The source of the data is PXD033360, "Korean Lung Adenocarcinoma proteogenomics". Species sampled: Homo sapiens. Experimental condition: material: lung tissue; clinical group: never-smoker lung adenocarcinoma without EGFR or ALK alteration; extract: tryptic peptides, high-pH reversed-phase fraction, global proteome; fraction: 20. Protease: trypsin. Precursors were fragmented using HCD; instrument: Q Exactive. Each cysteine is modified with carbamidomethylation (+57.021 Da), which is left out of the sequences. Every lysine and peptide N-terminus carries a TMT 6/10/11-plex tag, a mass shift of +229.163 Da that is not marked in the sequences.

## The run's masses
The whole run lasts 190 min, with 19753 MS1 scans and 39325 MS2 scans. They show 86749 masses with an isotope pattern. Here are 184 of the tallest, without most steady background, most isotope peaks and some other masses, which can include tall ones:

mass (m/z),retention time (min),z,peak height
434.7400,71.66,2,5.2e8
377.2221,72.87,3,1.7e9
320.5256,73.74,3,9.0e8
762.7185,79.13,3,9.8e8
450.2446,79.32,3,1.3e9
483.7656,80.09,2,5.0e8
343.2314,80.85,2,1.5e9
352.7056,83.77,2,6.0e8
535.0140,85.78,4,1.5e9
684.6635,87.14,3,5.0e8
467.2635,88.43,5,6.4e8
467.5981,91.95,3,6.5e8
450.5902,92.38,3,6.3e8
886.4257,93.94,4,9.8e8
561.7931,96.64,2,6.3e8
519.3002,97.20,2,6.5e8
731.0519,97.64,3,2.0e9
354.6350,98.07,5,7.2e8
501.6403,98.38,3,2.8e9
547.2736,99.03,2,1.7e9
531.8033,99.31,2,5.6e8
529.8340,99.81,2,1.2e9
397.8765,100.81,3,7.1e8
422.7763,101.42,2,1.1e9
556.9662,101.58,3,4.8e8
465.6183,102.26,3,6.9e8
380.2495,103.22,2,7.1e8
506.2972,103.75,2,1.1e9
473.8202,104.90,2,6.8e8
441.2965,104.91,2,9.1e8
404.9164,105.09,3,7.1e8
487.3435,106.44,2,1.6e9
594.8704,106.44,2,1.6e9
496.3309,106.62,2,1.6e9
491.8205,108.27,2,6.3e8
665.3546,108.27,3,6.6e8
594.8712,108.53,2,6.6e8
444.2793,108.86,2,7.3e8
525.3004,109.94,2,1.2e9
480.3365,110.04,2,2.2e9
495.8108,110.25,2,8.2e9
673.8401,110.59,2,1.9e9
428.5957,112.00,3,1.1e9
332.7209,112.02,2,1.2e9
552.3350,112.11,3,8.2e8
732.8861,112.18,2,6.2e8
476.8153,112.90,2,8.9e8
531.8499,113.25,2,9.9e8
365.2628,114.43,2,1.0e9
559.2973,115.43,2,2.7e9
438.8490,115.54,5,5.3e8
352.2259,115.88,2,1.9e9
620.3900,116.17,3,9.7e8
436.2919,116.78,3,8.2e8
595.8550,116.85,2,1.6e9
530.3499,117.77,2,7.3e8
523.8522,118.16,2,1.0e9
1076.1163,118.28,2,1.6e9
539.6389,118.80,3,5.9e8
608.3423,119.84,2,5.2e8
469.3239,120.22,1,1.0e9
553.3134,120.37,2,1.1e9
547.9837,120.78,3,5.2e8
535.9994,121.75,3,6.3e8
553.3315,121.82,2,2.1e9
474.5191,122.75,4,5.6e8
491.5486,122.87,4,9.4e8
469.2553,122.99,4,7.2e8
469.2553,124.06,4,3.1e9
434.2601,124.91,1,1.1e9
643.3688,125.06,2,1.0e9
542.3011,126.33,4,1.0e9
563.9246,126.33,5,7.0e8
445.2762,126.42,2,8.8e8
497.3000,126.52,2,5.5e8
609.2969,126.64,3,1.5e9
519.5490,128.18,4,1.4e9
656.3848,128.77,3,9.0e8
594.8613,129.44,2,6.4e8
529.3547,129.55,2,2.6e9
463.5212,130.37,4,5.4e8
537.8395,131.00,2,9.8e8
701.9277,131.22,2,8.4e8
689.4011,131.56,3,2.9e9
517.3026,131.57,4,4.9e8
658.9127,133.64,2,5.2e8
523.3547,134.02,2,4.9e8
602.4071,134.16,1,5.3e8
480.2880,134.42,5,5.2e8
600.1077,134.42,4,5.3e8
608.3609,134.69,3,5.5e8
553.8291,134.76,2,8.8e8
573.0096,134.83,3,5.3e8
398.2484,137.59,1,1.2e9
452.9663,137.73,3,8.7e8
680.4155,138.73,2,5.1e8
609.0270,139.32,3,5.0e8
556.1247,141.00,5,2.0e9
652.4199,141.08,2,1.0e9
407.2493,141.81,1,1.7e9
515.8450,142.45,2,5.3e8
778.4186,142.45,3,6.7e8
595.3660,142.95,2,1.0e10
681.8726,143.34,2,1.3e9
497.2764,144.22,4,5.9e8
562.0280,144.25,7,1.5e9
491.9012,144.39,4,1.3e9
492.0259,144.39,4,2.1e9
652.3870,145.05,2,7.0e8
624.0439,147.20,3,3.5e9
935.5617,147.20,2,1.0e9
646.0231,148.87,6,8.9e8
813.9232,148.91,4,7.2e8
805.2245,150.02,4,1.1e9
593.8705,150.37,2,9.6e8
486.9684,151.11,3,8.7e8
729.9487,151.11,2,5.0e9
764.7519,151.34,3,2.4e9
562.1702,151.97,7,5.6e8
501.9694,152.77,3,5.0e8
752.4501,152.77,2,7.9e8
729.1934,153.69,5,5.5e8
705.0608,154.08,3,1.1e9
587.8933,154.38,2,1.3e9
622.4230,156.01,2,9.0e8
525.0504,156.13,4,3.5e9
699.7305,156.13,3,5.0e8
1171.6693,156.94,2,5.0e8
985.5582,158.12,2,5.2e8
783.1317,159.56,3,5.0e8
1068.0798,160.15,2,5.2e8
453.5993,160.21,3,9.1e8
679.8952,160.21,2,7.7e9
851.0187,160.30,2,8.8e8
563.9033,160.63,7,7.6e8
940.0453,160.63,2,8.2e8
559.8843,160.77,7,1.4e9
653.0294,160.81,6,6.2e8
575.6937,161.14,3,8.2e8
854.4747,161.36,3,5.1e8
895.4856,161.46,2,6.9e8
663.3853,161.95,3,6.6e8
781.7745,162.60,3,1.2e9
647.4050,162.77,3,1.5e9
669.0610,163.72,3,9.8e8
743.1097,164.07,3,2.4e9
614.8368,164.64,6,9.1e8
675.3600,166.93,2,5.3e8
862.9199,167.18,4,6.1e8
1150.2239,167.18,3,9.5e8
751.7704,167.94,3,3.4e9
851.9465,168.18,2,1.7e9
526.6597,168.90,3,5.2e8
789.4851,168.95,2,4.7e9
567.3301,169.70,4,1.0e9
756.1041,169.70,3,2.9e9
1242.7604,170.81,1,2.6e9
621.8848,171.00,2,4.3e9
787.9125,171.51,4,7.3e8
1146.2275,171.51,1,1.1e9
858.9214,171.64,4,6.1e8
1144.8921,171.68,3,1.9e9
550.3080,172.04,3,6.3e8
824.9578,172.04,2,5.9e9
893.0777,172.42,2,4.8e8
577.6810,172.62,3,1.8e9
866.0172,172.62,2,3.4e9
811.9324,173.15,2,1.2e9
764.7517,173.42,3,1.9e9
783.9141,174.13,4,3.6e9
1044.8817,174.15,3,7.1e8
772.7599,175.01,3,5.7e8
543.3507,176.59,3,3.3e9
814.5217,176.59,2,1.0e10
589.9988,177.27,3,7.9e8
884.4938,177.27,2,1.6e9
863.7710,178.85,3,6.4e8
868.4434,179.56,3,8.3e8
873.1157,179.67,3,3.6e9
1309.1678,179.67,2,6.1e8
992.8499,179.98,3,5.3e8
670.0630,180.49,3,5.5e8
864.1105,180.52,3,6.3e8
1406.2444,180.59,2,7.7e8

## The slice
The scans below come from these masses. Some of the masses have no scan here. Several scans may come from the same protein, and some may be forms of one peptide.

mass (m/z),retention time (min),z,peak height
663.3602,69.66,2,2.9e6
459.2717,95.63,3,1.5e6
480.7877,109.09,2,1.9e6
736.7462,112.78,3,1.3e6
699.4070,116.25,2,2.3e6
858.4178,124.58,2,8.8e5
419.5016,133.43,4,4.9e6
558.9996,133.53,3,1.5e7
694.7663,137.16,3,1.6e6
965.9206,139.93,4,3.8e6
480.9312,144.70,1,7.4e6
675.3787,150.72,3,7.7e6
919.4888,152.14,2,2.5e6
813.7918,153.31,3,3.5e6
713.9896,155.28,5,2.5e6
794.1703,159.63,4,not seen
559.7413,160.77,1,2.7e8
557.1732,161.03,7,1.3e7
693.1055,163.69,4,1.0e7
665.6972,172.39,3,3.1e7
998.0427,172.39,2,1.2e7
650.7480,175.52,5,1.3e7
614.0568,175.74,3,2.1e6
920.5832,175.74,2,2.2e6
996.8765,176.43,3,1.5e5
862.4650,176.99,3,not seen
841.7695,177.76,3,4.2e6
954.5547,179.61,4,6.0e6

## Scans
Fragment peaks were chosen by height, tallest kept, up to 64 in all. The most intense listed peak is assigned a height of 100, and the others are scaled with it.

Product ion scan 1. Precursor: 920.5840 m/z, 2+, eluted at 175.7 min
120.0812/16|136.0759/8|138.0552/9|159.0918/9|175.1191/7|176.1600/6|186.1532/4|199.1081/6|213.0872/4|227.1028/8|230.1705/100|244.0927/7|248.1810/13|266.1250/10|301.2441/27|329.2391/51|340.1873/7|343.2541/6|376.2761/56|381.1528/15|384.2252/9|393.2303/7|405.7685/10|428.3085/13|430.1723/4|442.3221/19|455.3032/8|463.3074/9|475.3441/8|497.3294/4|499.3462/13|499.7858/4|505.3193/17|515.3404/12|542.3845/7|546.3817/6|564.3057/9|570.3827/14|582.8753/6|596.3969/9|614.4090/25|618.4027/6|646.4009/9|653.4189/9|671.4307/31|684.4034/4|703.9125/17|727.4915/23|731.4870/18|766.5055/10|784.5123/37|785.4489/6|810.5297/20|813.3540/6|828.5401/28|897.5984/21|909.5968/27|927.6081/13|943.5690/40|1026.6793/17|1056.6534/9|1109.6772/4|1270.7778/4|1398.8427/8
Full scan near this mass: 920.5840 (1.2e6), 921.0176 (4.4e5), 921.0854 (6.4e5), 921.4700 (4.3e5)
Annotated peaks: y1 +K = 376.2761 | y2 +Q[Deamidated] = 505.3193 | y3 +I = 618.4027 | y4 +L = 731.4870 | y6 +PD = 943.5690 | y7 +L = 1056.6534 | y9 +TL = 1270.7778 | y11 +GA = 1398.8427 | b1 +V = 329.2391 | b2 +L = 442.3221 | b3 +G = 499.3462 | b4 +A = 570.3827 | b5 +T = 671.4307 | b6 +L = 784.5123 | b7 +L = 897.5984 | b9 +PD = 1109.6772 | b5-H2O = 653.4189 | b6-H2O = 766.5055 | a1 = 301.2441 | a4 = 542.3845 | int. PD = 213.0872 | whole tag = 230.1705
Likeliest peptide: VLGATLLPDLIQ[Deamidated]K (99%)
From: Puromycin-sensitive aminopeptidase (NPEPPS, P55786)

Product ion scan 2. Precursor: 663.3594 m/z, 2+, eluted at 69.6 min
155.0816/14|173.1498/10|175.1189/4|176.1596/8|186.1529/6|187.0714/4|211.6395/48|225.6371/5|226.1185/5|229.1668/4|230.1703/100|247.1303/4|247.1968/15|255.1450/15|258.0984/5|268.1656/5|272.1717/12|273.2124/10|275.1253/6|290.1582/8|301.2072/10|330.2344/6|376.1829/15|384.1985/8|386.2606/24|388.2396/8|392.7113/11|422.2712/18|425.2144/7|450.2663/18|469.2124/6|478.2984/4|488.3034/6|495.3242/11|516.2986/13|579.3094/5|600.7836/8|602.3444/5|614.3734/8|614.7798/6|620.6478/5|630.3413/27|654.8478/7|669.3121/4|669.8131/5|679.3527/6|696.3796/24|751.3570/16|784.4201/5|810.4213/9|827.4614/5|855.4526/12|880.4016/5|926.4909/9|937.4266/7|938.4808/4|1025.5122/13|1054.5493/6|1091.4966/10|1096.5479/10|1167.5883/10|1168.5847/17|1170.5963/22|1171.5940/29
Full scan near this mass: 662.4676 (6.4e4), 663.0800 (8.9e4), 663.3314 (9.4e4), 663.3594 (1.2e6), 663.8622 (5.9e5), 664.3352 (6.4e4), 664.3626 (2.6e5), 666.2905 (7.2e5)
Annotated peaks: y1 +R = 175.1189 | y2 +P = 272.1717 | y7 = 696.3796 | y8 +N = 810.4213 | y9 +Q = 938.4808 | y10 +S = 1025.5122 | b1 +A = 301.2072 | b2 +S = 388.2396 | b3 +Q = 516.2986 | b4 +N = 630.3413 | b6 +PG = 784.4201 | b7 +A = 855.4526 | b8 +A = 926.4909 | b9 +Q = 1054.5493 | y2-NH3 = 255.1450 | y7-NH3 = 679.3527 | a1 = 273.2124 | a3 = 488.3034 | a4 = 602.3444 | a7 = 827.4614 | parent-NH3++ = 654.8478 | int. PGA = 226.1185 | int. PGAAQ = 425.2144 | whole tag = 230.1703
Likeliest peptide: ASQNPGAAQPR (99%)
From: Melanoma-associated antigen D1 (MAGED1, Q9Y5V3)

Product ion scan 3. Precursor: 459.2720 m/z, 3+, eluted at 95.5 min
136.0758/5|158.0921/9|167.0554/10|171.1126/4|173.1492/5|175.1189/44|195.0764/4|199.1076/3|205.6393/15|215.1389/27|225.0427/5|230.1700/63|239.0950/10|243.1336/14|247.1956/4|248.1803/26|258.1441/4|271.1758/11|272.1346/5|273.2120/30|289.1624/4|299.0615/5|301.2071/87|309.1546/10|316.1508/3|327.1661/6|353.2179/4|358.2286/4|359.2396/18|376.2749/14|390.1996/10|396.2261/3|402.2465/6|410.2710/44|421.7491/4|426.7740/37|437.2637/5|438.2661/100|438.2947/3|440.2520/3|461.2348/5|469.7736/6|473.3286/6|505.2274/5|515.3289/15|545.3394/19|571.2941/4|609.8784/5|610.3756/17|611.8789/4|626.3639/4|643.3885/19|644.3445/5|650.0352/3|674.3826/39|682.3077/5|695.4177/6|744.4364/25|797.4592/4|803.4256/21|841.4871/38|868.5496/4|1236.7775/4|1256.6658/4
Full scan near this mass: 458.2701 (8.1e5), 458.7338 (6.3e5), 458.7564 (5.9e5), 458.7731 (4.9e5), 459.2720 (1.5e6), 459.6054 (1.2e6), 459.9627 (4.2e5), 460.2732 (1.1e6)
Annotated peaks: y1 +R = 175.1189 | y2 +N = 289.1624 | y3 +L = 402.2465 | y4 +I = 515.3289 | y5 +Q = 643.3885 | y6 +T = 744.4364 | y7 +P = 841.4871 | y8++ +P = 469.7736 | b1 +A = 301.2071 | b2 +H = 438.2661 | y1-NH3 = 158.0921 | y2-NH3 = 272.1346 | y5-NH3 = 626.3639 | a1 = 273.2120 | a2 = 410.2710 | int. PT-CO = 171.1126 | int. PT = 199.1076 | int. PTQ-H2O = 309.1546 | int. PTQ = 327.1661 | int. PTQI = 440.2520 | whole tag = 230.1700
Likeliest peptide: AHPPTQILNR (99%)
From: OTU domain-containing protein 4 (OTUD4, Q01804)

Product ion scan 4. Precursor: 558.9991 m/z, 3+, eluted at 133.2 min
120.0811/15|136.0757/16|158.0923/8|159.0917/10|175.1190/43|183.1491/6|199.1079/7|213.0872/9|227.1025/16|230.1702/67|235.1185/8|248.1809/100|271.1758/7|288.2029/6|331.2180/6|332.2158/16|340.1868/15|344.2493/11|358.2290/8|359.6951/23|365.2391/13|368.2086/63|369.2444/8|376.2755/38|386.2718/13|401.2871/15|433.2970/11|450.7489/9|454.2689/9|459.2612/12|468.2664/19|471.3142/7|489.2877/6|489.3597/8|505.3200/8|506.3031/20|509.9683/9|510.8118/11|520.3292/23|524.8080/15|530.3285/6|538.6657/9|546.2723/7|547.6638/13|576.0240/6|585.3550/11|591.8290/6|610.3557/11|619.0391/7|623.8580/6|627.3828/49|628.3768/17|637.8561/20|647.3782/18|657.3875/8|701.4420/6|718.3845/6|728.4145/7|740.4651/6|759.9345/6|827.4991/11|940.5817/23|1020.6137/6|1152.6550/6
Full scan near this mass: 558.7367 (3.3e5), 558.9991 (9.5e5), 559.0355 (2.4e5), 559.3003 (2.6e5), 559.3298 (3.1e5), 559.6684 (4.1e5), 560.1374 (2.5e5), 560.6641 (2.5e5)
Annotated peaks: y1 +R = 175.1190 | y2 +L = 288.2029 | y3 +L = 401.2871 | y4 +E = 530.3285 | y5 +P = 627.3828 | y6 +I = 740.4651 | y7 +S = 827.4991 | y8 +L = 940.5817 | y10 +PD = 1152.6550 | b1 +R = 386.2718 | b4++ +HPD = 368.2086 | b6++ +LS = 468.2664 | b7++ +I = 524.8080 | b9++ +PE = 637.8561 | y1-NH3 = 158.0923 | y2-NH3 = 271.1758 | y5-NH3 = 610.3557 | b2-H2O = 505.3200 | b2-NH3 = 506.3031 | b4-NH3 = 718.3845 | b4-NH3++ = 359.6951 | b6-H2O++ = 459.2612 | int. IPE = 340.1868 | whole tag = 230.1702
Likeliest peptide: RHPDLSIPELLR (99%)
From: Afamin (AFM, P43652)

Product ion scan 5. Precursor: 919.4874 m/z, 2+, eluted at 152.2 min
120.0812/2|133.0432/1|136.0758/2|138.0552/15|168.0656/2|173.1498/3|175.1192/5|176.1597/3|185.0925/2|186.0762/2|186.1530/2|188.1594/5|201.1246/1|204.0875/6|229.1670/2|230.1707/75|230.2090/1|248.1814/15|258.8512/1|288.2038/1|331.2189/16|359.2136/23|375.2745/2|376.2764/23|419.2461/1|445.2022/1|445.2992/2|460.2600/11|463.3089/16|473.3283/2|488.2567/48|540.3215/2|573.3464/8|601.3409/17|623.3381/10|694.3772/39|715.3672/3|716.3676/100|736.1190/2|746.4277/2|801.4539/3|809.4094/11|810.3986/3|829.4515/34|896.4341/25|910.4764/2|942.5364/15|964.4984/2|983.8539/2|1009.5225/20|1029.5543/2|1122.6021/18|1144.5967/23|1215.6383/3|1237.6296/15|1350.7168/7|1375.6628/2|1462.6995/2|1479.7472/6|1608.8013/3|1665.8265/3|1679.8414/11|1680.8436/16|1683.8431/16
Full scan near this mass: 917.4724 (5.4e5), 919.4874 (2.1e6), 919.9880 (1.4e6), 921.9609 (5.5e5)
Annotated peaks: y1 +K = 376.2764 | y2 +S = 463.3089 | y3 +C = 623.3381 | y4 +A = 694.3772 | y5 +D = 809.4094 | y6 +S = 896.4341 | y7 +L = 1009.5225 | y8 +I = 1122.6021 | y9 +D = 1237.6296 | y10 +I = 1350.7168 | y11 +E = 1479.7472 | b1 +E = 359.2136 | b2 +E = 488.2567 | b3 +I = 601.3409 | b4 +D = 716.3676 | b5 +I = 829.4515 | b6 +L = 942.5364 | b8 +SD = 1144.5967 | b9 +A = 1215.6383 | b10 +C = 1375.6628 | b11 +S = 1462.6995 | y2-H2O = 445.2992 | a1 = 331.2189 | a2 = 460.2600 | a3 = 573.3464 | a5 = 801.4539 | parent-H2O++ = 910.4764 | int. LS = 201.1246 | immonium C(cam) = 133.0432 | whole tag = 230.1707
Likeliest peptide: EEIDILSDACSK (99%)
From: Mitochondrial proton/calcium exchanger protein (LETM1, O95202)

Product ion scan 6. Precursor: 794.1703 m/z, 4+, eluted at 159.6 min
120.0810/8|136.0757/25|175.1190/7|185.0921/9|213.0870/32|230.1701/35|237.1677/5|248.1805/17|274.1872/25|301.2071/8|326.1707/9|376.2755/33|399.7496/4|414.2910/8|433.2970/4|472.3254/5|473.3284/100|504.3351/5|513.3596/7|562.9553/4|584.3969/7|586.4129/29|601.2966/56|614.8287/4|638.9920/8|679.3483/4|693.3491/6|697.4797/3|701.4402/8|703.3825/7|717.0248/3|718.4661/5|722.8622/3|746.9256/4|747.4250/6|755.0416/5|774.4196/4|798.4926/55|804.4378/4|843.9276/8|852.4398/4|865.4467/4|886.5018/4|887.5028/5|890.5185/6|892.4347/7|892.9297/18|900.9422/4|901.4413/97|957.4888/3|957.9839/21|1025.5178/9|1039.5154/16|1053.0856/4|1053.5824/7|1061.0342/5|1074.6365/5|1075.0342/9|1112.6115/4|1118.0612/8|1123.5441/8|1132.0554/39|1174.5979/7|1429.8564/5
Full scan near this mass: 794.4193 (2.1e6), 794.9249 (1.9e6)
Annotated peaks: y1 +K = 376.2755 | y2 +P = 473.3284 | y2++ = 237.1677 | y3 +L = 586.4129 | y4 +D = 701.4402 | y5 +P = 798.4926 | y5++ = 399.7496 | b8++ = 614.8287 | b9++ +E = 679.3483 | b10++ +S = 722.8622 | b12++ +IE = 843.9276 | b12+++ = 562.9553 | b13++ +D = 901.4413 | b13+++ = 601.2966 | b14++ +I = 957.9839 | b14+++ = 638.9920 | b15++ +Y = 1039.5154 | b15+++ = 693.3491 | b16++ +A = 1075.0342 | b16+++ = 717.0248 | b17++ +N = 1132.0554 | b17+++ = 755.0416 | b13-H2O++ = 892.4347 | b13-NH3++ = 892.9297 | b17-NH3++ = 1123.5441 | int. PD-CO = 185.0921 | int. PD = 213.0870 | int. IPD = 326.1707 | immonium Y = 136.0757 | whole tag = 230.1701
Likeliest peptide: VEREERAEESIEDIYANIPDLPK (99%)
From: Palmdelphin (PALMD, Q9NP74)

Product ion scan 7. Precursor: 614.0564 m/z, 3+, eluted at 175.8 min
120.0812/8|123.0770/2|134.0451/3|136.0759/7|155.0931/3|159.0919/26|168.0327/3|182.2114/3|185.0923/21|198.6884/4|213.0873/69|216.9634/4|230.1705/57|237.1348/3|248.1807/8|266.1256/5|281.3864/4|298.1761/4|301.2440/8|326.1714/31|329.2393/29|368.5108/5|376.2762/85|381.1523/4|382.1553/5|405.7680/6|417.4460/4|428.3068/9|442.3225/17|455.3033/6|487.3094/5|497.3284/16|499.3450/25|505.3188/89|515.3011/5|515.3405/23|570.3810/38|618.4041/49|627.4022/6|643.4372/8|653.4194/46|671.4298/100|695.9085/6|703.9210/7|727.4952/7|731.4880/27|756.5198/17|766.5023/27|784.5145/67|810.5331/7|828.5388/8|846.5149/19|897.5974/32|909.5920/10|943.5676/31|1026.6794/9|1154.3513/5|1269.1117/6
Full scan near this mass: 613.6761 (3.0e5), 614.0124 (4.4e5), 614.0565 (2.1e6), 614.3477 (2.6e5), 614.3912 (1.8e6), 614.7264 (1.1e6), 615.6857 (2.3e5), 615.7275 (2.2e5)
Same neutral mass as scan 1, in a different charge state and at about the same time. The peaks in common include that scan's b5, b6, b7, y1, y2, y3, y4 and y6.
Annotated peaks: y1 +K = 376.2762 | y2 +Q[Deamidated] = 505.3188 | y3 +I = 618.4041 | y4 +L = 731.4880 | y5 +D = 846.5149 | y6 +P = 943.5676 | b1 +V = 329.2393 | b2 +L = 442.3225 | b3 +G = 499.3450 | b4 +A = 570.3810 | b5 +T = 671.4298 | b6 +L = 784.5145 | b7 +L = 897.5974 | y2-H2O = 487.3094 | b5-H2O = 653.4194 | b6-H2O = 766.5023 | a1 = 301.2440 | a5 = 643.4372 | a6 = 756.5198 | int. PD-CO = 185.0923 | int. PD = 213.0873 | int. LPD = 326.1714 | whole tag = 230.1705
Likeliest peptide: VLGATLLPDLIQ[Deamidated]K (99%)
From: Puromycin-sensitive aminopeptidase (NPEPPS, P55786)

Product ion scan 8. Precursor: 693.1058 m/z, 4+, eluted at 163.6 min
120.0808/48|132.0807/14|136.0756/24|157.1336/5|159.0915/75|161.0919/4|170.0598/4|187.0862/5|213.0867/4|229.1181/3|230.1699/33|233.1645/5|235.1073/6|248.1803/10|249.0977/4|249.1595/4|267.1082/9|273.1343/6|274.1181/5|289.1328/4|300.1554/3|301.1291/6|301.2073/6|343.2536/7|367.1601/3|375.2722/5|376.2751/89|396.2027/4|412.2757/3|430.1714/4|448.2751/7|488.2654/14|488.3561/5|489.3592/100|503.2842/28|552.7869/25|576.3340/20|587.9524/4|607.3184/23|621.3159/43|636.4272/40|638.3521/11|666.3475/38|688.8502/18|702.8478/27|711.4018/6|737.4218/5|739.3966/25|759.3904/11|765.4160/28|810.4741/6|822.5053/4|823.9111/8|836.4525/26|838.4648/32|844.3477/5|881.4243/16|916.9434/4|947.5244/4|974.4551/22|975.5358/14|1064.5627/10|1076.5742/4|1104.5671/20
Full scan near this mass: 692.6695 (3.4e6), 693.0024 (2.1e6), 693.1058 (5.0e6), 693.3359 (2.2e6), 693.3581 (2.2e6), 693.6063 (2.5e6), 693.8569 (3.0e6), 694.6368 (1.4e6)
Annotated peaks: y1 +K = 376.2751 | y2 +L = 489.3592 | y3 +F = 636.4272 | y4 +W = 822.5053 | b1 +A = 301.2073 | b2 +F = 448.2751 | b3 +Q = 576.3340 | b4 +Y = 739.3966 | b5 +V = 838.4648 | b6++ +H = 488.2654 | b7 +E = 1104.5671 | b7++ = 552.7869 | b8++ +H = 621.3159 | b9++ +Y = 702.8478 | b10++ +L = 759.3904 | b11++ +E = 823.9111 | b12++ +D = 881.4243 | b12+++ = 587.9524 | b13++ +A = 916.9434 | b14++ +D = 974.4551 | a4 = 711.4018 | a5 = 810.4741 | a7 = 1076.5742 | parent-NH3++++ = 688.8502 | int. HE-H2O = 249.0977 | int. HE = 267.1082 | int. HY-CO = 273.1343 | int. HY = 301.1291 | int. EHY = 430.1714 | immonium F = 120.0808 | immonium Y = 136.0756 | immonium W = 159.0915 | whole tag = 230.1699
Likeliest peptide: AFQYVHEHYLEDADWFLK (99%)
From: Glycoprotein-N-acetylgalactosamine 3-beta-galactosyltransferase 1 (C1GALT1, Q9NS00)

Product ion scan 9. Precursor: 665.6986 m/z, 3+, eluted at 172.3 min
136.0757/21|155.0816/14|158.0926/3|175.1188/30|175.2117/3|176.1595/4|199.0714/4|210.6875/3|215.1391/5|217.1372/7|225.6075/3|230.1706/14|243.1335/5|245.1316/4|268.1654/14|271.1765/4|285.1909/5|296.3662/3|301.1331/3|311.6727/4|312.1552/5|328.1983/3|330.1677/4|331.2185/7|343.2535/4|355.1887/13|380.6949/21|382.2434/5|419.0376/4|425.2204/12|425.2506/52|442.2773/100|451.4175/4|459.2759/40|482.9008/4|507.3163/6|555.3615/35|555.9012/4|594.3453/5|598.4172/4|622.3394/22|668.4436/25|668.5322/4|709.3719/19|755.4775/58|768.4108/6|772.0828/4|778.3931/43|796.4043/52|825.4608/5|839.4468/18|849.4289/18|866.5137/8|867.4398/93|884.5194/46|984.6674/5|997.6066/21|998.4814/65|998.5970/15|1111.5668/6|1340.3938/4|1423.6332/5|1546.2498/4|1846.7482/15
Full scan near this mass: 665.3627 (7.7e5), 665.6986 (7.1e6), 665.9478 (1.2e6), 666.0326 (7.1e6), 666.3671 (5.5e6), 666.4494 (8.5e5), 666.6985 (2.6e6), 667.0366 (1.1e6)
Annotated peaks: y1 +R = 175.1188 | y4 +PGI = 442.2773 | y5 +L = 555.3615 | y6 +L = 668.4436 | y7 +S = 755.4775 | y8 +E = 884.5194 | y9 +L = 997.6066 | b1 +T = 331.2185 | b2 +Q = 459.2759 | b3 +Y = 622.3394 | b4 +S = 709.3719 | b5 +S = 796.4043 | b6 +A = 867.4398 | b7 +M = 998.4814 | b8 +L = 1111.5668 | y1-NH3 = 158.0926 | y2-NH3 = 271.1765 | y3-NH3 = 328.1983 | y4-NH3 = 425.2506 | y8-H2O = 866.5137 | b5-H2O = 778.3931 | b6-H2O = 849.4289 | a3 = 594.3453 | a5 = 768.4108 | a6 = 839.4468 | int. PG = 155.0816 | int. LE-CO = 215.1391 | int. ML-CO = 217.1372 | int. LE = 243.1335 | int. ML = 245.1316 | int. LPG = 268.1654 | int. LES-H2O = 312.1552 | int. LES = 330.1677 | immonium Y = 136.0757 | whole tag = 230.1706
Likeliest peptide: TQYSSAMLESLLPGIR (99%)
From: Puromycin-sensitive aminopeptidase (NPEPPS, P55786)

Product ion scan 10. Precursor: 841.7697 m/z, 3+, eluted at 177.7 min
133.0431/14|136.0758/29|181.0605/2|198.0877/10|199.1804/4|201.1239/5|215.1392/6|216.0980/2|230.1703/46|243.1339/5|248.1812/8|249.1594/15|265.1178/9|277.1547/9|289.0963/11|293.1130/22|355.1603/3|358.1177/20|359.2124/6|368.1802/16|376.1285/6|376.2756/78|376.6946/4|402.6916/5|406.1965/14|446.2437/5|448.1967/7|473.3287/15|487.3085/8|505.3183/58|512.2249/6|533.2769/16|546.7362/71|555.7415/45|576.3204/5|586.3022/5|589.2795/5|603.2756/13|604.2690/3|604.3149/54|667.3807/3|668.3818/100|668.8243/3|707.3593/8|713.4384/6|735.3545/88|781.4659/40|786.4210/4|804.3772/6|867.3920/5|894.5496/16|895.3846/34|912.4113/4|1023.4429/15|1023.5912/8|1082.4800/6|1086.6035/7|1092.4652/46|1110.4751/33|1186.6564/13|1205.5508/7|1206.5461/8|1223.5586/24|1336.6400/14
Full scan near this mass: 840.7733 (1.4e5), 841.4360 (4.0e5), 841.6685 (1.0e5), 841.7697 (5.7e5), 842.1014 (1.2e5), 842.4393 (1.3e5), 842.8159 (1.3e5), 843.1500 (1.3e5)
Annotated peaks: y1 +K = 376.2756 | y2 +E = 505.3183 | y3 +Y = 668.3818 | y4 +L = 781.4659 | y5 +L = 894.5496 | y6 +E = 1023.5912 | y7 +Y = 1186.6564 | b1 +E = 359.2124 | b2 +S = 446.2437 | b3 +S = 533.2769 | b4 +A = 604.3149 | b5 +M = 735.3545 | b6 +C = 895.3846 | b7 +Q = 1023.4429 | b8 +S = 1110.4751 | b9 +L = 1223.5586 | b10 +L = 1336.6400 | y2-H2O = 487.3085 | b4-H2O = 586.3022 | b8-H2O = 1092.4652 | b9-H2O = 1205.5508 | a4 = 576.3204 | a5 = 707.3593 | a6 = 867.3920 | a8 = 1082.4800 | int. QS-H2O = 198.0877 | int. SL = 201.1239 | int. EL-CO = 215.1392 | int. QS = 216.0980 | int. EL = 243.1339 | int. LY-CO = 249.1594 | int. YE-CO = 265.1178 | int. LY = 277.1547 | int. CQ = 289.0963 | int. YE = 293.1130 | int. CQS-H2O = 358.1177 | int. CQS = 376.1285 | int. LYE = 406.1965 | immonium C(cam) = 133.0431 | immonium Y = 136.0758 | whole tag = 230.1703 | b9-H2O iso1 = 1206.5461
Likeliest peptide: ESSAMCQSLLYELLYEK at M+1 (99%)
From: OTU domain-containing protein 4 (OTUD4, Q01804)

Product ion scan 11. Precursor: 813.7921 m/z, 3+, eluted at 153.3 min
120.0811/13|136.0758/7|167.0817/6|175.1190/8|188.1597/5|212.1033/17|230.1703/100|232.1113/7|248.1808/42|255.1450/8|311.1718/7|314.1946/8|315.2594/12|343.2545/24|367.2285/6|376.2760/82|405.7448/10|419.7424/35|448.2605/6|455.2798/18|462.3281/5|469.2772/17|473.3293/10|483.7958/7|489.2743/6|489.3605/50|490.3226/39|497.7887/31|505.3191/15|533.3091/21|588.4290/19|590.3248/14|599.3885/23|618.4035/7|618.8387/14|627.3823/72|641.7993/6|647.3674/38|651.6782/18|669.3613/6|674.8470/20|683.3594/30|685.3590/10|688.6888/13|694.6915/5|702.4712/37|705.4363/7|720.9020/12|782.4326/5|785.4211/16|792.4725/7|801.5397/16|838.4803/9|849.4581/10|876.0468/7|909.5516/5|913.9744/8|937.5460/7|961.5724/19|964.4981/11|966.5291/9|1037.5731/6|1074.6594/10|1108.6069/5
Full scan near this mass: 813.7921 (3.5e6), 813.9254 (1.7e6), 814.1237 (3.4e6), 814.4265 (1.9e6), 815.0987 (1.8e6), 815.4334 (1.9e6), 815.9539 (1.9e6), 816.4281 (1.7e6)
Annotated peaks: y1 +K = 376.2760 | y2 +L = 489.3605 | y3 +V = 588.4290 | y4 +N = 702.4712 | y5 +V = 801.5397 | y6 +C = 961.5724 | y7 +I = 1074.6594 | b1 +I = 343.2545 | b2 +F = 490.3226 | b3 +H = 627.3823 | b3++ = 314.1946 | b5 +PN = 838.4803 | b5++ = 419.7424 | b6 +V = 937.5460 | b6++ = 469.2772 | b7++ +G = 497.7887 | b8++ +A = 533.3091 | b9++ +N = 590.3248 | b10++ +G = 618.8387 | b11++ +E = 683.3594 | y14-H2O++ = 849.4581 | y16-H2O++ = 966.5291 | b7-NH3++ = 489.2743 | b11-NH3++ = 674.8470 | a1 = 315.2594 | a2 = 462.3281 | a3 = 599.3885 | a6 = 909.5516 | int. PN = 212.1033 | int. PNV = 311.1718 | immonium F = 120.0811 | whole tag = 230.1703
Likeliest peptide: IFHPNVGANGEICVNVLK (99%)
From: Ubiquitin-conjugating enzyme E2 S (UBE2S, Q16763)

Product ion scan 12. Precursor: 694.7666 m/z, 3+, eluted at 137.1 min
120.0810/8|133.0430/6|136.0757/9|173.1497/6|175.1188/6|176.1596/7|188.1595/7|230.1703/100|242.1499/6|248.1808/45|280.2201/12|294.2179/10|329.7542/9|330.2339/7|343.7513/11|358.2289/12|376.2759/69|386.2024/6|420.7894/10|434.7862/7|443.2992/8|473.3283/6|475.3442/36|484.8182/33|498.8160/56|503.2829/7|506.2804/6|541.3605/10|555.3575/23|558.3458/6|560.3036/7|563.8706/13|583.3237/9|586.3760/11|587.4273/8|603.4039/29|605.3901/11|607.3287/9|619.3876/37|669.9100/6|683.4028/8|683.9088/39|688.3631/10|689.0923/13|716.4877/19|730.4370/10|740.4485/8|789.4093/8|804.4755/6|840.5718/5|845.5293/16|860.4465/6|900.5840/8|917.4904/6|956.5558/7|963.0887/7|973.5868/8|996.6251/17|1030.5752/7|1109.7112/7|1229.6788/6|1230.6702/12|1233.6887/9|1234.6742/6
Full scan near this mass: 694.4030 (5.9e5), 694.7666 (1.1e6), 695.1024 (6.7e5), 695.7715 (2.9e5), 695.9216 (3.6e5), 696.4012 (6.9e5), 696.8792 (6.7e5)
Annotated peaks: none
Likeliest peptide: unknown

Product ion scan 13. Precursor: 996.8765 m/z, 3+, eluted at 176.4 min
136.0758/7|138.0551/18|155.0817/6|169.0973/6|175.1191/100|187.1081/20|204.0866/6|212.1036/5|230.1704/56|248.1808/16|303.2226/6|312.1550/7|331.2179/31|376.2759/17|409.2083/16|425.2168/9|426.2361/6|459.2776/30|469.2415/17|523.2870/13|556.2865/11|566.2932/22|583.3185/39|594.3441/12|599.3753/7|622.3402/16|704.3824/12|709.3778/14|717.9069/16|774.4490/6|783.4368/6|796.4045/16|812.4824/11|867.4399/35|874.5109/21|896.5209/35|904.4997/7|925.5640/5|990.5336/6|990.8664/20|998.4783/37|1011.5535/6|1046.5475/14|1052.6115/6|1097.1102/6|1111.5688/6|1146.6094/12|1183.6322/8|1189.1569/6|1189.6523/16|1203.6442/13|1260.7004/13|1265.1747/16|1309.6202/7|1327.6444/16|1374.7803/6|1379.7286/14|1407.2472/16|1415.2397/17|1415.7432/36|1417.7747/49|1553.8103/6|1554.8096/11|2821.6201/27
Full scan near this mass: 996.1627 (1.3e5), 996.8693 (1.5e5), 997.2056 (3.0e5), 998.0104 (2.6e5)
Annotated peaks: y1 +R = 175.1191 | y5 = 583.3185 | y7 +SL = 783.4368 | y8 +L = 896.5209 | y9 +D = 1011.5535 | y13++ = 717.9069 | y14++ +L = 774.4490 | y16++ +SL = 874.5109 | y22++ = 1183.6322 | y23++ +Y = 1265.1747 | b1 +T = 331.2179 | b2 +Q = 459.2776 | b3 +Y = 622.3402 | b4 +S = 709.3778 | b5 +S = 796.4045 | b6 +A = 867.4399 | b7 +M = 998.4783 | b8 +L = 1111.5688 | b10 +ES = 1327.6444 | b12 +LL = 1553.8103 | b17++ = 1046.5475 | b19++ +LS = 1146.6094 | b24++ = 1407.2472 | y4-NH3 = 469.2415 | y5-NH3 = 566.2932 | y13-NH3 = 1417.7747 | b10-H2O = 1309.6202 | a1 = 303.2226 | a3 = 594.3441 | parent-H2O+++ = 990.5336 | parent-NH3+++ = 990.8664 | int. PG = 155.0817 | int. PVD = 312.1550 | int. PPVD = 409.2083 | immonium Y = 136.0758 | whole tag = 230.1704 | b12 iso1 = 1554.8096
Likeliest peptide: TQYSSAMLESLLPGIRDLSLPPVDR at M+1 (99%)
From: Puromycin-sensitive aminopeptidase (NPEPPS, P55786)

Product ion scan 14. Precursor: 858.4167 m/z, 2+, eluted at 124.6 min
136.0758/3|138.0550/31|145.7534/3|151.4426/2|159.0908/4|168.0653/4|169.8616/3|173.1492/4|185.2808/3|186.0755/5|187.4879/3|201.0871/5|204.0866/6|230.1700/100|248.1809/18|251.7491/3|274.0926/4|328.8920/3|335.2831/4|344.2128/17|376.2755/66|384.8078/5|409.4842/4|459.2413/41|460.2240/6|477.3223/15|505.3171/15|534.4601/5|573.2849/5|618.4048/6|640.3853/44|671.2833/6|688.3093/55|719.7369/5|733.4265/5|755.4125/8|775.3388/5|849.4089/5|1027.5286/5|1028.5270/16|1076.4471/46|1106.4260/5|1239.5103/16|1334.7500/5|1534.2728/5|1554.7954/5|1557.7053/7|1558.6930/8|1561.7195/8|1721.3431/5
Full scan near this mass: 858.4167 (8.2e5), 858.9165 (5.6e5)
Annotated peaks: y1 +K = 376.2755 | y2 +T = 477.3223 | y3 +Y = 640.3853 | y4 +D = 755.4125 | y6 +SW = 1028.5270 | b1 +N = 344.2128 | b2 +D = 459.2413 | b3 +N = 573.2849 | b4 +D = 688.3093 | b5 +S = 775.3388 | b7 +WD = 1076.4471 | b8 +Y = 1239.5103 | b4-NH3 = 671.2833 | parent-H2O++ = 849.4089 | immonium Y = 136.0758 | immonium W = 159.0908 | whole tag = 230.1700
Likeliest peptide: NDNDSWDYTK (99%)
From: Heterogeneous nuclear ribonucleoprotein L-like (HNRNPLL, Q8WVV9)

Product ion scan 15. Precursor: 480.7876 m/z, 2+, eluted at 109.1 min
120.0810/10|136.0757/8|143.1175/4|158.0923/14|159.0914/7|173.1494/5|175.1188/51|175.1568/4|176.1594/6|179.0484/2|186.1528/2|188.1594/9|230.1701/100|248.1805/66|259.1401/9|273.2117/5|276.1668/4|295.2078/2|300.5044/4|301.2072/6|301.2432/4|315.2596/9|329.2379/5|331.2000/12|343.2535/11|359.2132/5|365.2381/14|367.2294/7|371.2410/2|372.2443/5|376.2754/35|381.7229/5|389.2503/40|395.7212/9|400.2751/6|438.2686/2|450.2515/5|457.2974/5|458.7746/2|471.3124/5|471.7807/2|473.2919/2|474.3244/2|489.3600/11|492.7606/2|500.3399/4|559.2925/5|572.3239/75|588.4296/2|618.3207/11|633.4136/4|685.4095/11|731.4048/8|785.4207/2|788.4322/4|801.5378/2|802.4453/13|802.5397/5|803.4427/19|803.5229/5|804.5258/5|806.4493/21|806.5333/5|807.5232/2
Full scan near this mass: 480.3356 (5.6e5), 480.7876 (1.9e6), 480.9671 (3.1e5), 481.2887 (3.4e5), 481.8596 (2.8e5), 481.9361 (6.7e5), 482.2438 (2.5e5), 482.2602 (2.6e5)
Annotated peaks: y1 +R = 175.1188 | y2 +T = 276.1668 | y3 +L = 389.2503 | y6 +GGD = 618.3207 | b1 +L = 343.2535 | b2 +G = 400.2751 | b3 +G = 457.2974 | b4 +D = 572.3239 | b5 +L = 685.4095 | y1-NH3 = 158.0923 | y2-NH3 = 259.1401 | y3-H2O = 371.2410 | a1 = 315.2596 | parent-H2O++ = 471.7807 | whole tag = 230.1701
Likeliest peptide: LGGDLTR (99%)
From: ATPase MORC2 (MORC2, Q9Y6X9)

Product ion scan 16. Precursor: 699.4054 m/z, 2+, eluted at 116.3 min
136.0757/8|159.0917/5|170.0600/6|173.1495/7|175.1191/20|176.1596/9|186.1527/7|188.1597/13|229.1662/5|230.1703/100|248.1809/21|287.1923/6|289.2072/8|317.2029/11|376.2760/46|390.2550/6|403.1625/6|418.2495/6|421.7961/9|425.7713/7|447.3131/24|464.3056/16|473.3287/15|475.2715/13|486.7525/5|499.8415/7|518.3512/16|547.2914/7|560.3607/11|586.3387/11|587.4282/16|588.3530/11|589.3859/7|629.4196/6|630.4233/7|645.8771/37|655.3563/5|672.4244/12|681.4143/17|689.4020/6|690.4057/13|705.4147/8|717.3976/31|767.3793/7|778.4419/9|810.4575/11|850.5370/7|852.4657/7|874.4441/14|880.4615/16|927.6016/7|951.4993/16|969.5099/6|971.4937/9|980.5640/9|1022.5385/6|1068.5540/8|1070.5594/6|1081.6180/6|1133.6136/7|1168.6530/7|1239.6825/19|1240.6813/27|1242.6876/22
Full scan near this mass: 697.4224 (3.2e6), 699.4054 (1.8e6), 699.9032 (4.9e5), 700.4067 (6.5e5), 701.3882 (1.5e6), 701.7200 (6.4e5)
Annotated peaks: y1 +K = 376.2760 | y2 +A = 447.3131 | y3 +A = 518.3512 | y4 +Y = 681.4143 | y5 +E = 810.4575 | y7 +GL = 980.5640 | y8 +T = 1081.6180 | b1 +S = 317.2029 | b2 +T = 418.2495 | b3 +G = 475.2715 | b4 +L = 588.3530 | b5 +E = 717.3976 | b6 +Y = 880.4615 | b7 +A = 951.4993 | b8 +A = 1022.5385 | a1 = 289.2072 | a2 = 390.2550 | a4 = 560.3607 | a5 = 689.4020 | a6 = 852.4657 | parent-H2O++ = 690.4057 | immonium Y = 136.0757 | whole tag = 230.1703
Likeliest peptide: STGLEYAAK (99%)
From: Death-associated protein kinase 2 (DAPK2, Q9UIK4)

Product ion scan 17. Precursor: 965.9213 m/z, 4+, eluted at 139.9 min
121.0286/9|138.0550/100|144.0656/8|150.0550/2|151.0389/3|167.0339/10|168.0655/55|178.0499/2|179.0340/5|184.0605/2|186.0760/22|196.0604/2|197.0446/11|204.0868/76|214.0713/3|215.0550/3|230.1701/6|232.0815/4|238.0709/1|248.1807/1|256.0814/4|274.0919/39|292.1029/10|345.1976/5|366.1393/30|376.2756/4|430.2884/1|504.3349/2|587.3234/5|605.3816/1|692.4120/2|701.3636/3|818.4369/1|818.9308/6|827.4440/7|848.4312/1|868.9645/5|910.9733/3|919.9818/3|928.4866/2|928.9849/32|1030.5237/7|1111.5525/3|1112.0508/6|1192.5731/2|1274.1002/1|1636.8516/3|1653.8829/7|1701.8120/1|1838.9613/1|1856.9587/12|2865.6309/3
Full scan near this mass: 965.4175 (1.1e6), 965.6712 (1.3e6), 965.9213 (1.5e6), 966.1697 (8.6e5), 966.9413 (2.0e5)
Annotated peaks: y1 +K = 376.2756 | y2 +Q = 504.3349 | y3 +T = 605.3816 | y4 +S = 692.4120 | b1 +D = 345.1976 | b3 +IE = 587.3234 | b4 +N = 701.3636 | b5 +F = 848.4312 | a2 = 430.2884 | oxonium HexNAc fragment = 138.0550 | oxonium HexNAc fragment = 144.0656 | oxonium HexNAc-2H2O = 168.0655 | oxonium HexNAc-H2O = 186.0760 | oxonium HexNAc = 204.0868 | oxonium NeuAc-H2O = 274.0919 | oxonium NeuAc = 292.1029 | oxonium HexHexNAc = 366.1393 | Y0++ = 827.4440 | Y1++ = 928.9849 | Y2++ = 1030.5237 | Y3++ = 1111.5525 | Y4++ = 1192.5731 | Y0 = 1653.8829 | Y1 = 1856.9587 | whole tag = 230.1701 | Y3++ iso1 = 1112.0508
Likeliest peptide: DIENFN[Glycan:HexNAc4Hex5NeuAc2]STQK at M+2 (90%)
From: Afamin (AFM, P43652)

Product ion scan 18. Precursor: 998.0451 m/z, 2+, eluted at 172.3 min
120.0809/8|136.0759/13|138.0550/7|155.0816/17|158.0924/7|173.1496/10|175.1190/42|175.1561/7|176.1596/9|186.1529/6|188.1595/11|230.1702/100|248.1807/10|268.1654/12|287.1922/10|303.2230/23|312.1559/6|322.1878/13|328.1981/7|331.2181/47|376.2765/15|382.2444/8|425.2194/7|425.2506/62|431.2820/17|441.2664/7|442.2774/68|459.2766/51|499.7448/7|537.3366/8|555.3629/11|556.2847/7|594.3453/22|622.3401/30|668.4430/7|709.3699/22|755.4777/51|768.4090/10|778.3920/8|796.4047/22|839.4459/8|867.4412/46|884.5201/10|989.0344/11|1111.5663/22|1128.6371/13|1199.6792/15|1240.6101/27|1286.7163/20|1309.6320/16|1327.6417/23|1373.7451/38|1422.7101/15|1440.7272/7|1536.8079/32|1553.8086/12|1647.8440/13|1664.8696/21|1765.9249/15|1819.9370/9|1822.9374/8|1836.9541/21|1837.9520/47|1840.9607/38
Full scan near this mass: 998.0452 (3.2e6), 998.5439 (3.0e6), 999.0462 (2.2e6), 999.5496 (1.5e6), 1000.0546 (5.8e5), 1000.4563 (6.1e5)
The same neutral mass as scan 9, in a different charge state and at about the same time. Shared peaks include scan 9's b6, b8, y1, y4, y5, y6, y7 and y8.
Annotated peaks: y1 +R = 175.1190 | y4 +PGI = 442.2774 | y5 +L = 555.3629 | y6 +L = 668.4430 | y7 +S = 755.4777 | y8 +E = 884.5201 | y10 +ML = 1128.6371 | y11 +A = 1199.6792 | y12 +S = 1286.7163 | y13 +S = 1373.7451 | y14 +Y = 1536.8079 | y15 +Q = 1664.8696 | b1 +T = 331.2181 | b2 +Q = 459.2766 | b3 +Y = 622.3401 | b4 +S = 709.3699 | b5 +S = 796.4047 | b6 +A = 867.4412 | b8 +ML = 1111.5663 | b9 +E = 1240.6101 | b10 +S = 1327.6417 | b11 +L = 1440.7272 | b12 +L = 1553.8086 | y1-NH3 = 158.0924 | y3-NH3 = 328.1981 | y4-NH3 = 425.2506 | y15-NH3 = 1647.8440 | b2-H2O = 441.2664 | b5-H2O = 778.3920 | b10-H2O = 1309.6320 | b11-H2O = 1422.7101 | a1 = 303.2230 | a2 = 431.2820 | a3 = 594.3453 | a5 = 768.4090 | a6 = 839.4459 | parent-H2O++ = 989.0344 | int. PG = 155.0816 | int. LPG = 268.1654 | immonium Y = 136.0759 | whole tag = 230.1702
Likeliest peptide: TQYSSAMLESLLPGIR (99%)
From: Puromycin-sensitive aminopeptidase (NPEPPS, P55786)

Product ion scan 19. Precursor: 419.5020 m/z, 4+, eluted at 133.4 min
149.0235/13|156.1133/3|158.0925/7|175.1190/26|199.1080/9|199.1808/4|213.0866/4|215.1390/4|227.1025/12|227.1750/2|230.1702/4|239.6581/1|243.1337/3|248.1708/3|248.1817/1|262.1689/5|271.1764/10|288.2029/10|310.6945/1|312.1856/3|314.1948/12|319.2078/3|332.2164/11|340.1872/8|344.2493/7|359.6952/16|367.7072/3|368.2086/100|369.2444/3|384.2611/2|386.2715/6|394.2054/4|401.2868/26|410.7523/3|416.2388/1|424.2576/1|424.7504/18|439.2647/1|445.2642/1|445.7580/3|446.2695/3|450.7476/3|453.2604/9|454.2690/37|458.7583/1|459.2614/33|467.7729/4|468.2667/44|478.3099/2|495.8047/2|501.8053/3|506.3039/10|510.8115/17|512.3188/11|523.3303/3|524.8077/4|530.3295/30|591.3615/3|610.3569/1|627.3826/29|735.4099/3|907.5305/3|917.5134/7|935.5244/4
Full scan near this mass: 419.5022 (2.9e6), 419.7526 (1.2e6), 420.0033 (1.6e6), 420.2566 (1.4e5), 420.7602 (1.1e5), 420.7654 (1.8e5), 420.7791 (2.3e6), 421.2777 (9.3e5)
Same neutral mass as scan 4, at another charge and at about the same time. The peaks in common include that scan's b4++, b6++, b7++, y1, y2, y3, y4 and y5.
Annotated peaks: y1 +R = 175.1190 | y2 +L = 288.2029 | y3 +L = 401.2868 | y4 +E = 530.3295 | y5 +P = 627.3826 | y5++ = 314.1948 | b1 +R = 386.2715 | b2 +H = 523.3303 | b2++ = 262.1689 | b3++ +P = 310.6945 | b4 +D = 735.4099 | b4++ = 368.2086 | b5++ +L = 424.7504 | b6 +S = 935.5244 | b6++ = 468.2667 | b7++ +I = 524.8077 | y1-NH3 = 158.0925 | y2-NH3 = 271.1764 | y3-NH3 = 384.2611 | y4-H2O = 512.3188 | y5-NH3 = 610.3569 | b2-NH3 = 506.3039 | b4-NH3++ = 359.6952 | b5-NH3++ = 416.2388 | b6-H2O = 917.5134 | b6-H2O++ = 459.2614 | a6 = 907.5305 | int. PE-CO = 199.1080 | int. LL-CO = 199.1808 | int. PD = 213.0866 | int. EL-CO = 215.1390 | int. PE = 227.1025 | int. LL = 227.1750 | int. EL = 243.1337 | int. IPE = 340.1872 | whole tag = 230.1702
Likeliest peptide: RHPDLSIPELLR (99%)
From: Afamin (AFM, P43652)

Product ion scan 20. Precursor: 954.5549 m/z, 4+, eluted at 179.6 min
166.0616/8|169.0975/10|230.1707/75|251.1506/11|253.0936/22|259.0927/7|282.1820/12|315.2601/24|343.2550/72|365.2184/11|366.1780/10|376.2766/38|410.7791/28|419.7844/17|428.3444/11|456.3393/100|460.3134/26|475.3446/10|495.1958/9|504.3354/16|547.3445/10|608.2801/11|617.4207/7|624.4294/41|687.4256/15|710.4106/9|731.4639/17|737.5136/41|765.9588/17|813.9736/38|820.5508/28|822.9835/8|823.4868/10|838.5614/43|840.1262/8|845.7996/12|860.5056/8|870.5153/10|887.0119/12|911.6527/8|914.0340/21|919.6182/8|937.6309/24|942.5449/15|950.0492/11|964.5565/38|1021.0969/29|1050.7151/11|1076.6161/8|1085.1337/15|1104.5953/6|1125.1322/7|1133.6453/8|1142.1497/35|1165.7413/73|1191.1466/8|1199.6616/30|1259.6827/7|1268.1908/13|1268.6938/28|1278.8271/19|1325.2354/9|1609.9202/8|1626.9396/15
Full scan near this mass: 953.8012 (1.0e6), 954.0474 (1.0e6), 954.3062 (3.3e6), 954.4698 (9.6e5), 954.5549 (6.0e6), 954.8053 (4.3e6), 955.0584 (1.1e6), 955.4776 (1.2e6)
Annotated peaks: y1 +K = 376.2766 | y2 +Q = 504.3354 | y3 +L = 617.4207 | y4 +N = 731.4639 | y5 +E = 860.5056 | y12 = 1626.9396 | y12++ = 813.9736 | y13++ +L = 870.5153 | y14++ +S = 914.0340 | y15++ +T = 964.5565 | y16++ +L = 1021.0969 | y17++ +Q = 1085.1337 | y18++ +N = 1142.1497 | y19++ +D = 1199.6616 | y20++ +H = 1268.1908 | y20+++ = 845.7996 | b1 +L = 343.2550 | b2 +L = 456.3393 | b4 +PA = 624.4294 | b5 +L = 737.5136 | b6 +T = 838.5614 | b7 +V = 937.6309 | b8 +L = 1050.7151 | b9 +D = 1165.7413 | b10 +I = 1278.8271 | b12++ +HD = 765.9588 | b13++ +N = 822.9835 | b14++ +Q = 887.0119 | y12-NH3 = 1609.9202 | y17-NH3++ = 1076.6161 | y19-NH3++ = 1191.1466 | y20-NH3++ = 1259.6827 | b6-H2O = 820.5508 | b7-H2O = 919.6182 | a1 = 315.2601 | a2 = 428.3444 | int. PA = 169.0975 | int. IH = 251.1506 | int. HD = 253.0936 | int. LPA = 282.1820 | int. DIH = 366.1780 | int. HDNQ = 495.1958 | whole tag = 230.1707 | b13++ iso1 = 823.4868 | y20++ iso1 = 1268.6938
Likeliest peptide: LLPALTVLDIHDNQLTSLPSAIRELENLQK at M+2 (99%)
From: Leucine-rich repeat-containing protein 40 (LRRC40, Q9H9A6)

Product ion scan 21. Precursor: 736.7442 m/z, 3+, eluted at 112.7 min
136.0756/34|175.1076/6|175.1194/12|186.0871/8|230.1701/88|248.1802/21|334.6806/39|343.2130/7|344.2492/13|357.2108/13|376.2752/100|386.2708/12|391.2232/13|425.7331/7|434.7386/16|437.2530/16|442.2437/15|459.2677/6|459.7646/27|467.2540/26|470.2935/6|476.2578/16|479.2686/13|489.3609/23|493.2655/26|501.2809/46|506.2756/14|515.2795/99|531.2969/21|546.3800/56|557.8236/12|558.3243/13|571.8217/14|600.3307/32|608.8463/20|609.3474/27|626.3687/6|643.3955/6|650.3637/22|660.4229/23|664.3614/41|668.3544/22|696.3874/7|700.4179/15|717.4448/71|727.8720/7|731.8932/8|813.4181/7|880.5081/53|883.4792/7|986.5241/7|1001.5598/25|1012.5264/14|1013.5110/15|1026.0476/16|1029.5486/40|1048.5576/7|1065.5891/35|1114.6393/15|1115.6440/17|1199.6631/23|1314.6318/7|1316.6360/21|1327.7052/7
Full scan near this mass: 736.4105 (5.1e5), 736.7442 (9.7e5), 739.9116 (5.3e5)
Annotated peaks: y1 +K = 376.2752 | y2 +L = 489.3609 | y3 +G = 546.3800 | y4 +N = 660.4229 | y5 +G = 717.4448 | y6 +Y = 880.5081 | y8 +GQ = 1065.5891 | b1 +R = 386.2708 | b4++ +TPE = 357.2108 | b7 +STQ = 1029.5486 | b7++ = 515.2795 | b8++ +I = 571.8217 | b9 +G = 1199.6631 | b9++ = 600.3307 | b10 +Q = 1327.7052 | b10++ = 664.3614 | y4-NH3 = 643.3955 | y5-NH3 = 700.4179 | y8-NH3 = 1048.5576 | b2-NH3 = 470.2935 | b4-NH3 = 696.3874 | b6-H2O = 883.4792 | b6-H2O++ = 442.2437 | b7-NH3 = 1012.5264 | b7-H2O++ = 506.2756 | a7 = 1001.5598 | int. GQ = 186.0871 | immonium Y = 136.0756 | whole tag = 230.1701
Likeliest peptide: RTPESTQIGQYGNGLK at M+1 (99%)
From: ATPase MORC2 (MORC2, Q9Y6X9)

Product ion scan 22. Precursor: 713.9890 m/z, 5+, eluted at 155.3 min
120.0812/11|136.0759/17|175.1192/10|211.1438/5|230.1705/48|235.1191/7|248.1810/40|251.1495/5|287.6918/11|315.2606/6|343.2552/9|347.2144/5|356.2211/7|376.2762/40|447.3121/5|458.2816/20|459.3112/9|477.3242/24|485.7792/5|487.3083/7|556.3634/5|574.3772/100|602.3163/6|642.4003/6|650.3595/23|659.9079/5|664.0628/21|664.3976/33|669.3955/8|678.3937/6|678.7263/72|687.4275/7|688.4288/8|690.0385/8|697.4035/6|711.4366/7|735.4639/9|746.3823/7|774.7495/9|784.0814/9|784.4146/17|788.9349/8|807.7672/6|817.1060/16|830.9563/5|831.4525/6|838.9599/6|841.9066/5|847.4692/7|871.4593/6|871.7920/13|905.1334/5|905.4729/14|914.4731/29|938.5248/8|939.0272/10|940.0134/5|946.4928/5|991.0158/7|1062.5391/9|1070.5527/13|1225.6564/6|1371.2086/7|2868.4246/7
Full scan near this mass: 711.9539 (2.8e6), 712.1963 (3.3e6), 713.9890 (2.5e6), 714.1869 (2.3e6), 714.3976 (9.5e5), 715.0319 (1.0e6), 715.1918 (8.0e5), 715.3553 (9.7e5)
Annotated peaks: y1 +K = 376.2762 | y2 +T = 477.3242 | y3 +P = 574.3772 | y3++ = 287.6918 | y4 +H = 711.4366 | y4++ = 356.2211 | b1 +I = 343.2552 | b2 +D = 458.2816 | b4 +LA = 642.4003 | b12++ = 788.9349 | b16++ = 1070.5527 | b17+++ +P = 746.3823 | b18+++ +I = 784.0814 | b19+++ +V = 817.1060 | b20+++ +Y = 871.4593 | b21++ +E = 1371.2086 | b21+++ = 914.4731 | y2-H2O = 459.3112 | y3-H2O = 556.3634 | y4-H2O++ = 347.2144 | a1 = 315.2606 | int. PI = 211.1438 | int. HP = 235.1191 | int. IH = 251.1495 | int. PIVYE = 602.3163 | immonium F = 120.0812 | immonium Y = 136.0759 | whole tag = 230.1705 | b18+++ iso1 = 784.4146 | b20+++ iso1 = 871.7920
Likeliest peptide: IDLANRETSIFSYREDPIVYEIHPTK at M+1 (99%)
From: Hepatocyte growth factor receptor (MET, P08581)

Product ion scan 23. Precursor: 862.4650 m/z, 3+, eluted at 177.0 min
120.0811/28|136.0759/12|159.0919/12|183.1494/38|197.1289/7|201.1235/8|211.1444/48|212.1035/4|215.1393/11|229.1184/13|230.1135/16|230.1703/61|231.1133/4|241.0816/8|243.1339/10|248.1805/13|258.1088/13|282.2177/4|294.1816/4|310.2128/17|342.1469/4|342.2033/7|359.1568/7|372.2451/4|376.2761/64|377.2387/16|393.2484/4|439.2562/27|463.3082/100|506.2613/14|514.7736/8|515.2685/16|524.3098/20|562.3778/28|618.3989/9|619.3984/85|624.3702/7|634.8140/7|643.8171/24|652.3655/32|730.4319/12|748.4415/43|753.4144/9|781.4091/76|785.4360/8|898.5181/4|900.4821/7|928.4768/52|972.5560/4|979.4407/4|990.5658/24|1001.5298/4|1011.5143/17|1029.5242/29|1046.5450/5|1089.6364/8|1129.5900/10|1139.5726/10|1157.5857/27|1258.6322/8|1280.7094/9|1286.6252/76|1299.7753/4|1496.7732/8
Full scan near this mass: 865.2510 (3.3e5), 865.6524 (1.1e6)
Annotated peaks: y1 +K = 376.2761 | y2 +S = 463.3082 | y3 +V = 562.3778 | y4 +G = 619.3984 | y5 +E = 748.4415 | y7 +EI = 990.5658 | y8 +V = 1089.6364 | y10 +PL = 1299.7753 | b1 +F = 377.2387 | b2 +F = 524.3098 | b3 +Q = 652.3655 | b4 +E = 781.4091 | b5 +F = 928.4768 | b6 +T = 1029.5242 | b7 +Q = 1157.5857 | b8 +E = 1286.6252 | b10 +PL = 1496.7732 | y5-H2O = 730.4319 | y7-H2O = 972.5560 | b6-H2O = 1011.5143 | b7-H2O = 1139.5726 | a3 = 624.3702 | a4 = 753.4144 | a5 = 900.4821 | a6 = 1001.5298 | a7 = 1129.5900 | a8 = 1258.6322 | int. PL-CO = 183.1494 | int. VE-CO = 201.1235 | int. PL = 211.1444 | int. TQ-H2O = 212.1035 | int. EI-CO = 215.1393 | int. VE = 229.1184 | int. TQ = 230.1135 | int. EI = 243.1339 | int. QE = 258.1088 | int. PLV = 310.2128 | int. LVE = 342.2033 | int. TQE = 359.1568 | int. EPLV = 439.2562 | immonium F = 120.0811 | whole tag = 230.1703
Likeliest peptide: FFQEFTQEPLVEIEGVSK (99%)
From: Zinc finger protein 131 (ZNF131, P52739)

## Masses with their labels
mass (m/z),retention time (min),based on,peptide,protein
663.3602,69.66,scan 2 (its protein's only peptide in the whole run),ASQNPGAAQPR,MAGED1 (rests on one peptide)
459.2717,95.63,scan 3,AHPPTQILNR,OTUD4
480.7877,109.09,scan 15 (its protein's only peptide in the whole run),LGGDLTR,MORC2 (rests on one peptide)
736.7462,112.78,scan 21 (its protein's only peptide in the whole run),RTPESTQIGQYGNGLK at M+1,MORC2 (rests on one peptide)
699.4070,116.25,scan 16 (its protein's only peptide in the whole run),STGLEYAAK,DAPK2 (rests on one peptide)
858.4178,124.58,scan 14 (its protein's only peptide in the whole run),NDNDSWDYTK,HNRNPLL (rests on one peptide)
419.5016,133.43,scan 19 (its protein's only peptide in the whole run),RHPDLSIPELLR,AFM (rests on one peptide)
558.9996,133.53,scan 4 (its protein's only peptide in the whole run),RHPDLSIPELLR,AFM (rests on one peptide)
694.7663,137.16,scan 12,not assigned,-
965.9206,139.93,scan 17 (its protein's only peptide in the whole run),DIENFN[Glycan:HexNAc4Hex5NeuAc2]STQK at M+2,AFM (rests on one peptide)
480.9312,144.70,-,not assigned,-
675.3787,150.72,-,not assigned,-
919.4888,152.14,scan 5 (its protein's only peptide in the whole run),EEIDILSDACSK,LETM1 (rests on one peptide)
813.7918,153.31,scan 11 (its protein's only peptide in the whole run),IFHPNVGANGEICVNVLK,UBE2S (rests on one peptide)
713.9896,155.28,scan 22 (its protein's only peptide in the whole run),IDLANRETSIFSYREDPIVYEIHPTK at M+1,MET (rests on one peptide)
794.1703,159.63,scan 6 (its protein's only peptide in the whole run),VEREERAEESIEDIYANIPDLPK,PALMD (rests on one peptide)
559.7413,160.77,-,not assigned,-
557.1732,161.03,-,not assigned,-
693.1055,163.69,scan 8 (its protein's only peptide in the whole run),AFQYVHEHYLEDADWFLK,C1GALT1 (rests on one peptide)
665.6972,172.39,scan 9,TQYSSAMLESLLPGIR,NPEPPS
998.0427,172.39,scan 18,TQYSSAMLESLLPGIR,NPEPPS
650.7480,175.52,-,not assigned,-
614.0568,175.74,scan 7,VLGATLLPDLIQ[Deamidated]K,NPEPPS
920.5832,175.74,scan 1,VLGATLLPDLIQ[Deamidated]K,NPEPPS
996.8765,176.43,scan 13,TQYSSAMLESLLPGIRDLSLPPVDR at M+1,NPEPPS
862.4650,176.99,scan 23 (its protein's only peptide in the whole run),FFQEFTQEPLVEIEGVSK,ZNF131 (rests on one peptide)
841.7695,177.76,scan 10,ESSAMCQSLLYELLYEK at M+1,OTUD4
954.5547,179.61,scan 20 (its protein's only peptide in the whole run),LLPALTVLDIHDNQLTSLPSAIRELENLQK at M+2,LRRC40 (rests on one peptide)

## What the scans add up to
- Scans 1, 7, 9, 13 and 18: 3 peptides of Puromycin-sensitive aminopeptidase (NPEPPS, P55786). These scans cover residues 591-615 and 782-794 of its 919 residues.
- Scans 3 and 10: 2 peptides of OTU domain-containing protein 4 (OTUD4, Q01804). These scans cover residues 159-175 and 961-970 of its 1114 residues.
- Scans 4, 17 and 19: 2 peptides of Afamin (AFM, P43652). These scans cover residues 28-37 and 361-372 of its 599 residues.
- Scans 15 and 21: 2 peptides of ATPase MORC2 (MORC2, Q9Y6X9). These scans cover residues 90-105 and 320-326 of its 1032 residues.